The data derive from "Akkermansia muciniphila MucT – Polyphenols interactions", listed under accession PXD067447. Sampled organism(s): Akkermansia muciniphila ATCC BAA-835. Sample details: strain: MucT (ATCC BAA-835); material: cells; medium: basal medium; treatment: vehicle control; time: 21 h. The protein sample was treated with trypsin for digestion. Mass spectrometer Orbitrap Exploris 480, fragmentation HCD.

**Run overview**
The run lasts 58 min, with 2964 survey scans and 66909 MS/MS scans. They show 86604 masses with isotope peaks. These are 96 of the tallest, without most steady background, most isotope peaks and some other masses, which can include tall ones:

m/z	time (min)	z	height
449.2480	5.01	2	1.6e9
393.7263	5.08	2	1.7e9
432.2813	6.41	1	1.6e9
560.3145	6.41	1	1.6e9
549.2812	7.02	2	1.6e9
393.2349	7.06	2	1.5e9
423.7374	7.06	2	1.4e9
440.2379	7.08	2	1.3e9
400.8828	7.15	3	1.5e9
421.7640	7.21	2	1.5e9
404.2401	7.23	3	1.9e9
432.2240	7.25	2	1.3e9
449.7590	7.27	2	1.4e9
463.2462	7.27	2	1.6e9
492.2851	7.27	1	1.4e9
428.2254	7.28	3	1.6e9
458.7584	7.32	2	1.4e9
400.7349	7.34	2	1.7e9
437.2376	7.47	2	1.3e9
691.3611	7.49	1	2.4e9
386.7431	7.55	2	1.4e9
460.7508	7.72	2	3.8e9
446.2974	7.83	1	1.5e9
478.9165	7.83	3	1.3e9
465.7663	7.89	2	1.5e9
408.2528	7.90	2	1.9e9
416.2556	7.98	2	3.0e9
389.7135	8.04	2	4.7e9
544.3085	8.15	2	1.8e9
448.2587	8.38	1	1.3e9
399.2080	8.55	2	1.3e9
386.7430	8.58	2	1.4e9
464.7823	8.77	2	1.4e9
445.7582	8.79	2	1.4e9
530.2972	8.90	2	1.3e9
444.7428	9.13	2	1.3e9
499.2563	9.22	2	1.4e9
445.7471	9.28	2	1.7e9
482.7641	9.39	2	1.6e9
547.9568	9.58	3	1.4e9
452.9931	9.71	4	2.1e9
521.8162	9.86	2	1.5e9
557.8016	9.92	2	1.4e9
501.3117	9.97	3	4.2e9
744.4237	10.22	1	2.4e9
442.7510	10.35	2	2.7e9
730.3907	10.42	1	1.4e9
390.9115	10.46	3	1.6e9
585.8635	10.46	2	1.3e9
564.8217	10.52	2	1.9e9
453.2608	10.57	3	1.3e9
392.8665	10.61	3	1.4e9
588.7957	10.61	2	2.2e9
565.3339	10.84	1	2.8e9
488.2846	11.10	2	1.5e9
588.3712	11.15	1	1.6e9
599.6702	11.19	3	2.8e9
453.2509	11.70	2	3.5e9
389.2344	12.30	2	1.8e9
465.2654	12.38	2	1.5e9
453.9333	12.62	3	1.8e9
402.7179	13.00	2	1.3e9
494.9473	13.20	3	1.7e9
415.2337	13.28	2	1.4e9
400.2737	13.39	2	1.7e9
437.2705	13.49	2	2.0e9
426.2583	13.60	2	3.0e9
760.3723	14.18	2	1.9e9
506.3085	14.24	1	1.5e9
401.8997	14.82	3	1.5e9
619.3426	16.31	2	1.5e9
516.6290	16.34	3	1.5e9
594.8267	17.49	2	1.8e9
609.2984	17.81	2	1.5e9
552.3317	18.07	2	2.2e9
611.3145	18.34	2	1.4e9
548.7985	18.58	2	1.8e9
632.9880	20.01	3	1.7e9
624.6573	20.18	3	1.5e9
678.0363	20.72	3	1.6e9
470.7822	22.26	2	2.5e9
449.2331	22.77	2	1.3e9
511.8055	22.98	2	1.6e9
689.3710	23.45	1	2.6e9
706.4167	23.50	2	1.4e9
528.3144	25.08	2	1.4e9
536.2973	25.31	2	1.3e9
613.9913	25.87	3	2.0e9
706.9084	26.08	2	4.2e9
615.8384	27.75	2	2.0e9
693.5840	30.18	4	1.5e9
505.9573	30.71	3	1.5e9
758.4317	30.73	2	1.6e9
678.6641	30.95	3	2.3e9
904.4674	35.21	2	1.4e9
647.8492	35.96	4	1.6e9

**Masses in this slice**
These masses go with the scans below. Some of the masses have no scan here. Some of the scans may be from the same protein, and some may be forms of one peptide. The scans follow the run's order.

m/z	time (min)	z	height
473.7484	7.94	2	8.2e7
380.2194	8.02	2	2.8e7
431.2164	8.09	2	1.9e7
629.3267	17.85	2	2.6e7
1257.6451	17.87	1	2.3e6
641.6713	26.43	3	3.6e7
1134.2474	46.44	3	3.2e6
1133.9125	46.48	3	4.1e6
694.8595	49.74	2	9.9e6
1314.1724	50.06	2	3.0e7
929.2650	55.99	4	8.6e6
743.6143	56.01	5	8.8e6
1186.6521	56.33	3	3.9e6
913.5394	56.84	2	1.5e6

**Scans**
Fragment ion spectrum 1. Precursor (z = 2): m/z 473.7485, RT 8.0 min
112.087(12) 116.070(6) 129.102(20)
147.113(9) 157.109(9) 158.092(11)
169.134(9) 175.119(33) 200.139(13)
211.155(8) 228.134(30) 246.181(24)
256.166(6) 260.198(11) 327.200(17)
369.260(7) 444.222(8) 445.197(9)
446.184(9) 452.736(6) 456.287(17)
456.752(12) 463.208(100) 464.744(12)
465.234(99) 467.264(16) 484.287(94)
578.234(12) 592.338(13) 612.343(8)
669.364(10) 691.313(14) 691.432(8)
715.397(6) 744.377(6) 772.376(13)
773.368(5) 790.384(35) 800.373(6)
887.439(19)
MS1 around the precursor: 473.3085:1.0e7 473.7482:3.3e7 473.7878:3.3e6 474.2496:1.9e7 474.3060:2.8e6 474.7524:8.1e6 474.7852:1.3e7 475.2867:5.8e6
Leading candidate: RVIDQGCR (secure, 99%)
From: 3-isopropylmalate dehydrogenase (leuB, B2UQ84)
Labelled peaks: 175.119 = y1 +R, 463.208 = y4 +QGC, 578.234 = y5 +D, 691.313 = y6 +I, 790.384 = y7 +V, 369.260 = b3 +RVI, 484.287 = b4 +D, 612.343 = b5 +Q, 669.364 = b6 +G, 772.376 = b7 +C, 157.109 = y1-H2O, 158.092 = y1-NH3, 445.197 = y4-H2O, 446.184 = y4-NH3, 773.368 = y7-NH3, 467.264 = b4-NH3, 744.377 = a7, 464.744 = precursor-H2O²⁺, 465.234 = precursor-NH3²⁺, 112.087 = imm R-NH3

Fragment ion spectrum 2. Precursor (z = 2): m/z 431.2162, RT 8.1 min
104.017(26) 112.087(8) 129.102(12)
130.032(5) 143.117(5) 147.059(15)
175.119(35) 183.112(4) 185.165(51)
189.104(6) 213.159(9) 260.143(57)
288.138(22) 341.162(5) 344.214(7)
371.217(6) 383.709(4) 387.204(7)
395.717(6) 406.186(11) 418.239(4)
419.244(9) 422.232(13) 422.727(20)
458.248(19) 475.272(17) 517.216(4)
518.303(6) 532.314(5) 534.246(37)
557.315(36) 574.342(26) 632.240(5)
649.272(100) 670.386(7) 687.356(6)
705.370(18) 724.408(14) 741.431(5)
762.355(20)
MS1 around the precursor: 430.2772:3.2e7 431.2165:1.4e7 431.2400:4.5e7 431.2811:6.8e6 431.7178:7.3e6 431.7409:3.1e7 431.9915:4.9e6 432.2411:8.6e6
Leading candidate: VIDQGC[Propionamide]R (favoured, 75%)
From: 3-isopropylmalate dehydrogenase (leuB, B2UQ84), if the peptide is right
Labelled peaks: 175.119 = y1 +R, 406.186 = y3 +GC[Propionamide], 534.246 = y4 +Q, 649.272 = y5 +D, 762.355 = y6 +I, 213.159 = b2 +VI, 517.216 = y4-NH3, 632.240 = y5-NH3, 185.165 = a2, 112.087 = imm R-NH3

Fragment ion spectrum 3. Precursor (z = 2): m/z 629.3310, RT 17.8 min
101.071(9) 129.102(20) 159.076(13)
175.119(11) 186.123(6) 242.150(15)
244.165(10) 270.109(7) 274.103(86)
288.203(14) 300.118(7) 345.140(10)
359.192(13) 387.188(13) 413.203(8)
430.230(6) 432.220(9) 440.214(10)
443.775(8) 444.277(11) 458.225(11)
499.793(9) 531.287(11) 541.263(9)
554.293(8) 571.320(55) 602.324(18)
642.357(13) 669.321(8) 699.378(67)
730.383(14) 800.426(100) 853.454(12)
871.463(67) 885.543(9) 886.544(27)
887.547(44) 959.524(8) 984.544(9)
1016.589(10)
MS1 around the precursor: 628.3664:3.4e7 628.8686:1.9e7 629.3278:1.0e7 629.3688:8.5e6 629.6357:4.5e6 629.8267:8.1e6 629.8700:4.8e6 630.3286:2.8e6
Leading candidate: TGDLATGAPGEIR (probable, 90%)
From: 3-isopropylmalate dehydrogenase (leuB, B2UQ84)
Labelled peaks: 175.119 = y1 +R, 288.203 = y2 +I, 571.320 = y5 +PGE, 642.357 = y6 +A, 699.378 = y7 +G, 800.426 = y8 +T, 871.463 = y9 +A, 984.544 = y10 +L, 159.076 = b2 +TG, 274.103 = b3 +D, 387.188 = b4 +L, 458.225 = b5 +A, 554.293 = y5-NH3, 853.454 = y9-H2O, 440.214 = b5-H2O, 541.263 = b6-H2O, 669.321 = b8-H2O, 359.192 = a4, 430.230 = a5

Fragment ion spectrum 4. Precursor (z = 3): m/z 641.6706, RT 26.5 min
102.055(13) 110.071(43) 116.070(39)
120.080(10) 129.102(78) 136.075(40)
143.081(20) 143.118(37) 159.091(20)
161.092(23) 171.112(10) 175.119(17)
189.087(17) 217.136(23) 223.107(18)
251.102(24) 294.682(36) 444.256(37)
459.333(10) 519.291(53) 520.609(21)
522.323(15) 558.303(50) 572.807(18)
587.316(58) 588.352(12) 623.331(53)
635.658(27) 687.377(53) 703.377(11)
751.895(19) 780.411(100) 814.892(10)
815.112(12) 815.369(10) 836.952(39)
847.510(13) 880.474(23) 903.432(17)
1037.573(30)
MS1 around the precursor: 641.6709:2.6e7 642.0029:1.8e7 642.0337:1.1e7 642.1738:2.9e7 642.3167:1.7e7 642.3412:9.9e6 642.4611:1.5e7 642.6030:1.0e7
Leading candidate: YSLGEKTAADAIDSAVRR (secure, 99%)
From: 3-isopropylmalate dehydrogenase (leuB, B2UQ84)
Labelled peaks: 175.119 = y1 +R, 588.352 = y5, 294.682 = y5²⁺, 444.256 = y8²⁺ +AID, 572.807 = y11²⁺ +AAD, 623.331 = y12²⁺ +T, 687.377 = y13²⁺ +K, 751.895 = y14²⁺ +E, 780.411 = y15²⁺ +G, 520.609 = y15³⁺, 836.952 = y16²⁺ +L, 558.303 = y16³⁺, 880.474 = y17²⁺ +S, 587.316 = y17³⁺, 251.102 = b2 +YS, 223.107 = a2, 143.081 = int AA, 143.118 = int LG-CO, 171.112 = int LG, 102.055 = imm E, 136.075 = imm Y

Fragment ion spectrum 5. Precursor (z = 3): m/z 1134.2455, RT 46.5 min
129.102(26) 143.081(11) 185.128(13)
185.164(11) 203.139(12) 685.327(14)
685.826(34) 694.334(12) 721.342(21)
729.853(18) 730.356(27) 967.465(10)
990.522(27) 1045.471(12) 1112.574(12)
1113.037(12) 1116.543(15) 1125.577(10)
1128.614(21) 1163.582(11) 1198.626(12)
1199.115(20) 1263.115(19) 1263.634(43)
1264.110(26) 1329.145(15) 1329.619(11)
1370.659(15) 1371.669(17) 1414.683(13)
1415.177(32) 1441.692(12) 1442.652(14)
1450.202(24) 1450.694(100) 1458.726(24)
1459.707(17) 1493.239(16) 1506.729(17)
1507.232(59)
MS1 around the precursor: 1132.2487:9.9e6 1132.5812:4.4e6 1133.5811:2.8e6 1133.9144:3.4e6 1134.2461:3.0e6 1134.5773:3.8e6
Leading candidate: VIDQGCRTGDLATGAPGEIRVNTAEMGDAIIAAL with an M+2 precursor (favoured, 65%); or VIDQGCRTGDLATGAPGEIRVN[Deamidated]TAEMGDAIIAAL with an M+1 precursor (outside chance, 25%)
Deamidation and a 13C precursor both add about 1 Da.
From: 3-isopropylmalate dehydrogenase (leuB, B2UQ84)
Labelled peaks under the best match: 203.139 = y2 +AL, 1263.634 = y26²⁺, 1045.471 = b10, 694.334 = b14²⁺, 1458.726 = b15 +A, 729.853 = b15²⁺, 1112.574 = b22²⁺, 1198.626 = b24²⁺ +TA, 1263.115 = b25²⁺ +E, 1414.683 = b28²⁺ +MGD, 1450.202 = b29²⁺ +A, 1506.729 = b30²⁺ +I, 185.128 = y2-H2O, 1371.669 = y14-NH3, 1370.659 = b14-NH3, 685.327 = b14-H2O²⁺, 685.826 = b14-NH3²⁺, 1441.692 = b15-NH3, 721.342 = b15-NH3²⁺, 185.164 = a2, 143.081 = int AA, 730.356 = b15²⁺ isotope, 1415.177 = b28²⁺ isotope, 1450.694 = b29²⁺ isotope, 1507.232 = b30²⁺ isotope

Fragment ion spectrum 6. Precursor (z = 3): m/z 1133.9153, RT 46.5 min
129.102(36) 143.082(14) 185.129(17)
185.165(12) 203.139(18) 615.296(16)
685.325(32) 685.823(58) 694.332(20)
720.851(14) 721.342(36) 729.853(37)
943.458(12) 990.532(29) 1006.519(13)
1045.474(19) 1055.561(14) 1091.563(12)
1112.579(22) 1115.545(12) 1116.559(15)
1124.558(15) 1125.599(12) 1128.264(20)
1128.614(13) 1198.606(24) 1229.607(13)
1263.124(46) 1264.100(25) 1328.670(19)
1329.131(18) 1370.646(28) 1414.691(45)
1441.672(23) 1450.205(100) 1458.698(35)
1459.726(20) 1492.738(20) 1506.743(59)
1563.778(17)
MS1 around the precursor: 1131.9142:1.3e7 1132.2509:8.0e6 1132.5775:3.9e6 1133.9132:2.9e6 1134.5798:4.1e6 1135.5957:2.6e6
Leading candidate: VIDQGCRTGDLATGAPGEIRVNTAEMGDAIIAAL with an M+1 precursor (probable, 90%)
From: 3-isopropylmalate dehydrogenase (leuB, B2UQ84)
Labelled peaks: 203.139 = y2 +AL, 1006.519 = y20²⁺, 1045.474 = b10, 1229.607 = b12 +LA, 615.296 = b12²⁺, 694.332 = b14²⁺ +TG, 1458.698 = b15 +A, 729.853 = b15²⁺, 1112.579 = b22²⁺, 1198.606 = b24²⁺ +TA, 1263.124 = b25²⁺ +E, 1328.670 = b26²⁺ +M, 1414.691 = b28²⁺ +GD, 1450.205 = b29²⁺ +A, 1506.743 = b30²⁺ +I, 185.129 = y2-H2O, 1370.646 = b14-NH3, 685.325 = b14-H2O²⁺, 685.823 = b14-NH3²⁺, 1441.672 = b15-NH3, 720.851 = b15-H2O²⁺, 721.342 = b15-NH3²⁺, 185.165 = a2, 143.082 = int AA

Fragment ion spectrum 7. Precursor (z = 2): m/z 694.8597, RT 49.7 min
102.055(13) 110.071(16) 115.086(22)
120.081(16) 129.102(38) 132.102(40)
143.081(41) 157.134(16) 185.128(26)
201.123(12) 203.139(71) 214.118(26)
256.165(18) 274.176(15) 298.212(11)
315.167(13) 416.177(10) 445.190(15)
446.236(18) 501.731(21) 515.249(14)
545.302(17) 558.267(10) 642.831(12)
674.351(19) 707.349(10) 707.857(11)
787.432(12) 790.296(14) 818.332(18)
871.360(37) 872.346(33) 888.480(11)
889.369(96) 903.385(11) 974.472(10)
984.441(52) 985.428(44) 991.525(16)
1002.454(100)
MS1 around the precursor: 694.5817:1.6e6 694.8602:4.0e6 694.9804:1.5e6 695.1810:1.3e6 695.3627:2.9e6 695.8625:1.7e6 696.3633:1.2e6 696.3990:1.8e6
Leading candidate: VNTAEMGDAIIAAL (secure, 99%)
From: 3-isopropylmalate dehydrogenase (leuB, B2UQ84)
Labelled peaks: 132.102 = y1 +L, 203.139 = y2 +A, 274.176 = y3 +A, 214.118 = b2 +VN, 315.167 = b3 +T, 515.249 = b5 +AE, 818.332 = b8 +MGD, 889.369 = b9 +A, 1002.454 = b10 +I, 185.128 = y2-H2O, 256.165 = y3-H2O, 871.360 = b9-H2O, 872.346 = b9-NH3, 984.441 = b10-H2O, 985.428 = b10-NH3, 115.086 = int AA-CO, 143.081 = int AA, 298.212 = int AII, 416.177 = int NTAE, 102.055 = imm E
Probable co-eluting peptide: AKREAEELSAAQEVAAKISGLTVDLTLEVGQGGK/5 at m/z 694.58, with 446.236 = y5, 545.302 = y6, 674.351 = y7, 787.432 = y8, 888.480 = y9

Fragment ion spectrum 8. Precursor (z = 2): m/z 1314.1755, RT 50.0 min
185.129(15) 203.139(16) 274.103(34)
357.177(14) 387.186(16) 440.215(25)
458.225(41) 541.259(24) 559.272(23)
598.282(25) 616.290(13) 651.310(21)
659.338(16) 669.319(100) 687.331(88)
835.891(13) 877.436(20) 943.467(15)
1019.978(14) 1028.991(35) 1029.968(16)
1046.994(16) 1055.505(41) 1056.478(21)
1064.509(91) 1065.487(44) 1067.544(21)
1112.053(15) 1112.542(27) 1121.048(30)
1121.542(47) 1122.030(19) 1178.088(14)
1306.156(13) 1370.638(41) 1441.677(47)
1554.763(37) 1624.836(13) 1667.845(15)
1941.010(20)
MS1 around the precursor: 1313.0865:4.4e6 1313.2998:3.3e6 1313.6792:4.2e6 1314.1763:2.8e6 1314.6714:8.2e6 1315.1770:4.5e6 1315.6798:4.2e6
Relative to scan 3, this peptide measures about 1369.69 Da heavier. Shared peaks include scan 3's b3, b4 and b5. Shifted by that mass: that scan's y5 to 1941.010 (y19 here).
Leading candidate: TGDLATGAPGEIRVNTAEMGDAIIAAL (probable, 90%)
From: 3-isopropylmalate dehydrogenase (leuB, B2UQ84)
Labelled peaks: 203.139 = y2 +AL, 1941.010 = y19, 274.103 = b3 +TGD, 387.186 = b4 +L, 458.225 = b5 +A, 559.272 = b6 +T, 616.290 = b7 +G, 687.331 = b8 +A, 1624.836 = b17, 877.436 = b18²⁺ +E, 1028.991 = b21²⁺ +MGD, 1064.509 = b22²⁺ +A, 1121.048 = b23²⁺ +I, 185.129 = y2-H2O, 440.215 = b5-H2O, 541.259 = b6-H2O, 598.282 = b7-H2O, 669.319 = b8-H2O, 1019.978 = b21-H2O²⁺, 1055.505 = b22-H2O²⁺, 1112.053 = b23-H2O²⁺, 1112.542 = b23-NH3²⁺, 659.338 = a8, 357.177 = int GDLA, 1121.542 = b23²⁺ isotope

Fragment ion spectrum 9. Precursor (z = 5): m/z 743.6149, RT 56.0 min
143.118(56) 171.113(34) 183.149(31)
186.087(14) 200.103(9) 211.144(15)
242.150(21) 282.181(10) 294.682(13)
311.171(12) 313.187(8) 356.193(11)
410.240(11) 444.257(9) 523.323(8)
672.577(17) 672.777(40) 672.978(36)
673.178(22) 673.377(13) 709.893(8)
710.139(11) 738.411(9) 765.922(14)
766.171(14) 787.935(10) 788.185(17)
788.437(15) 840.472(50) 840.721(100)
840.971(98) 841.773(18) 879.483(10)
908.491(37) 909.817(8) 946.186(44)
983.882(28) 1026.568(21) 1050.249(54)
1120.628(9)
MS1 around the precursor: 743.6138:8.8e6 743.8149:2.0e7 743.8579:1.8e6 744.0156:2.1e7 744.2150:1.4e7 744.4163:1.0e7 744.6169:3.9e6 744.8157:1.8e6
Leading candidate: GIANPIAQILSLSMLLRYSLGEKTAADAIDSAVRR (probable, 90%)
From: 3-isopropylmalate dehydrogenase (leuB, B2UQ84)
Labelled peaks: 294.682 = y5²⁺, 444.257 = y8²⁺ +AID, 841.773 = y23³⁺, 879.483 = y24³⁺ +L, 908.491 = y25³⁺ +S, 946.186 = y26³⁺ +L, 983.882 = y27³⁺ +I, 1026.568 = y28³⁺ +Q, 1050.249 = y29³⁺ +A, 171.113 = b2 +GI, 242.150 = b3 +A, 356.193 = b4 +N, 143.118 = a2, 282.181 = int PIA, 313.187 = int IAQ, 410.240 = int PIAQ, 523.323 = int PIAQI

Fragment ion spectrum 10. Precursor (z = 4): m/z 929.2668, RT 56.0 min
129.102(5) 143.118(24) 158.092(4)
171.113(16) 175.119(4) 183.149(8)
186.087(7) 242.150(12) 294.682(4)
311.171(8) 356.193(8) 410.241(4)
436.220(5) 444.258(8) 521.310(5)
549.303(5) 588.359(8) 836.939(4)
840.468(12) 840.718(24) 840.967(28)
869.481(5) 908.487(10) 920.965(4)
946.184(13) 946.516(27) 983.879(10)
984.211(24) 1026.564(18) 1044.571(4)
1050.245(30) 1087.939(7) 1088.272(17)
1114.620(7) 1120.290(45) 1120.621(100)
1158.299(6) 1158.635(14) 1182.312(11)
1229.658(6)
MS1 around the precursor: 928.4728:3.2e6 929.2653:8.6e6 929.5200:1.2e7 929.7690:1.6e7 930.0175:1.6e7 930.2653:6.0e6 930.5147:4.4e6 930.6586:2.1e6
Same neutral mass as scan 9, in a different charge state and at about the same time. Shared peaks include that scan's b4, y5²⁺, y8²⁺, y25³⁺, y26³⁺, y27³⁺, y28³⁺ and y29³⁺.
Leading candidate: GIANPIAQILSLSMLLRYSLGEKTAADAIDSAVRR (probable, 90%)
From: 3-isopropylmalate dehydrogenase (leuB, B2UQ84)
Labelled peaks: 175.119 = y1 +R, 588.359 = y5, 294.682 = y5²⁺, 444.258 = y8²⁺ +AID, 908.487 = y25³⁺, 946.184 = y26³⁺ +L, 983.879 = y27³⁺ +I, 1026.564 = y28³⁺ +Q, 1050.245 = y29³⁺ +A, 1087.939 = y30³⁺ +I, 1120.290 = y31³⁺ +P, 1158.299 = y32³⁺ +N, 171.113 = b2 +GI, 242.150 = b3 +A, 356.193 = b4 +N, 158.092 = y1-NH3, 436.220 = b5-NH3, 549.303 = b6-NH3, 143.118 = a2, 186.087 = int AN, 410.241 = int PIAQ, 946.516 = y26³⁺ isotope, 984.211 = y27³⁺ isotope, 1088.272 = y30³⁺ isotope, 1120.621 = y31³⁺ isotope, 1158.635 = y32³⁺ isotope

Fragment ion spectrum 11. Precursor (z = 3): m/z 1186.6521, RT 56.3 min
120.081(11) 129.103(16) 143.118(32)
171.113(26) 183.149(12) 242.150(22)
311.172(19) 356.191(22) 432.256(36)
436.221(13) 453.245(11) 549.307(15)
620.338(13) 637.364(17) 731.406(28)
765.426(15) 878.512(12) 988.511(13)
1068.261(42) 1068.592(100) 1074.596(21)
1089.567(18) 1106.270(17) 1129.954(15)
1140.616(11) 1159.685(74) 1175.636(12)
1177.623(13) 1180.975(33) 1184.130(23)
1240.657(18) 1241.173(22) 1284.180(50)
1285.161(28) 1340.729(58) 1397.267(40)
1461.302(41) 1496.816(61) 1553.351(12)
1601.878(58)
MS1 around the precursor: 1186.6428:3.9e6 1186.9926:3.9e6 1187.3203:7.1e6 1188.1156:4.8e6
Relative to scan 10, the neutral mass is about 156.10 Da lighter. Recurring here: scan 10's b2, b3 and b4. Shifted by that mass, divided by the ion's charge: that scan's y5 to 432.256 (y4 here), y32³⁺ to 1106.270 (y31³⁺ here).
Leading candidate: GIANPIAQILSLSMLLRYSLGEKTAADAIDSAVR (probable, 90%)
From: 3-isopropylmalate dehydrogenase (leuB, B2UQ84)
Labelled peaks: 432.256 = y4, 731.406 = y7 +AID, 988.511 = y10 +AAD, 1089.567 = y11 +T, 1140.616 = y21²⁺, 1184.130 = y22²⁺ +S, 1240.657 = y23²⁺ +L, 1284.180 = y24²⁺ +S, 1340.729 = y25²⁺ +L, 1397.267 = y26²⁺ +I, 1461.302 = y27²⁺ +Q, 1496.816 = y28²⁺ +A, 1553.351 = y29²⁺ +I, 1601.878 = y30²⁺ +P, 1106.270 = y31³⁺ +N, 1129.954 = y32³⁺ +A, 171.113 = b2 +GI, 242.150 = b3 +A, 356.191 = b4 +N, 453.245 = b5 +P, 637.364 = b7 +IA, 765.426 = b8 +Q, 878.512 = b9 +I, 436.221 = b5-NH3, 549.307 = b6-NH3, 620.338 = b7-NH3, 143.118 = a2, 1180.975 = precursor-NH3³⁺

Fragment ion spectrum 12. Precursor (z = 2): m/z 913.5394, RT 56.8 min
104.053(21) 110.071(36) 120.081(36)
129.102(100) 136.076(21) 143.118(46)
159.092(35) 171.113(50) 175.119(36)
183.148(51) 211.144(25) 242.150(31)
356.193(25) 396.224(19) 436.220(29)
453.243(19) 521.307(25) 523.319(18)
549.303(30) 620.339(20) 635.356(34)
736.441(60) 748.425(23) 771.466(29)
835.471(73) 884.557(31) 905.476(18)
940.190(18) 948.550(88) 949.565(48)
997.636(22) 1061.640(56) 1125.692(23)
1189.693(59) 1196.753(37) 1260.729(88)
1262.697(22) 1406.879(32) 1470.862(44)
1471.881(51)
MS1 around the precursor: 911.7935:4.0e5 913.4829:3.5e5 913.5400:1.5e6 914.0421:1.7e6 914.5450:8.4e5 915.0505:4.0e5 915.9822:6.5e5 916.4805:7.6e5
Compared with scan 11, the neutral mass is about 1731.87 Da lighter. Shared peaks include that scan's b2, b3, b4 and b5.
Leading candidate: GIANPIAQILSLSM[Oxidation]LLR (probable, 90%)
From: 3-isopropylmalate dehydrogenase (leuB, B2UQ84)
Labelled peaks: 175.119 = y1 +R, 635.356 = y5, 748.425 = y6 +L, 835.471 = y7 +S, 948.550 = y8 +L, 1061.640 = y9 +I, 1189.693 = y10 +Q, 1260.729 = y11 +A, 1470.862 = y13 +PI, 171.113 = b2 +GI, 242.150 = b3 +A, 356.193 = b4 +N, 453.243 = b5 +P, 771.466 = y7-CH4SO, 884.557 = y8-CH4SO, 997.636 = y9-CH4SO, 1125.692 = y10-CH4SO, 1406.879 = y13-CH4SO, 436.220 = b5-NH3, 549.303 = b6-NH3, 620.339 = b7-NH3, 143.118 = a2, 183.148 = int PI-CO, 211.144 = int PI, 396.224 = int IANP, 523.319 = int PIAQI, 104.053 = imm M

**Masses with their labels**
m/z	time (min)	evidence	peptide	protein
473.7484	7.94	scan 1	RVIDQGCR	leuB
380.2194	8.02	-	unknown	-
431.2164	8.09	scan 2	VIDQGC[Propionamide]R (uncertain)	leuB, if the peptide is right
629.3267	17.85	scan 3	TGDLATGAPGEIR	leuB
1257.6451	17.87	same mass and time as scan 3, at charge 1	TGDLATGAPGEIR	leuB
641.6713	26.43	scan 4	YSLGEKTAADAIDSAVRR	leuB
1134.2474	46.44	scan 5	VIDQGCRTGDLATGAPGEIRVNTAEMGDAIIAAL with an M+2 precursor (uncertain)	leuB
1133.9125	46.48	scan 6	VIDQGCRTGDLATGAPGEIRVNTAEMGDAIIAAL with an M+1 precursor	leuB
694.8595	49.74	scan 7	VNTAEMGDAIIAAL	leuB
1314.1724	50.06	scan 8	TGDLATGAPGEIRVNTAEMGDAIIAAL	leuB
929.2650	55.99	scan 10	GIANPIAQILSLSMLLRYSLGEKTAADAIDSAVRR	leuB
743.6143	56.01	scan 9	GIANPIAQILSLSMLLRYSLGEKTAADAIDSAVRR	leuB
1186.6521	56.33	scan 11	GIANPIAQILSLSMLLRYSLGEKTAADAIDSAVR	leuB
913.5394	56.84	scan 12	GIANPIAQILSLSM[Oxidation]LLR	leuB

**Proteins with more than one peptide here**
- Scans 1, 3, 4, 5, 6, 7, 8, 9, 10, 11 and 12: 9 peptides of 3-isopropylmalate dehydrogenase (leuB, B2UQ84). These scans cover residues 301-369 of its 369 residues. Scan 2 may belong here too.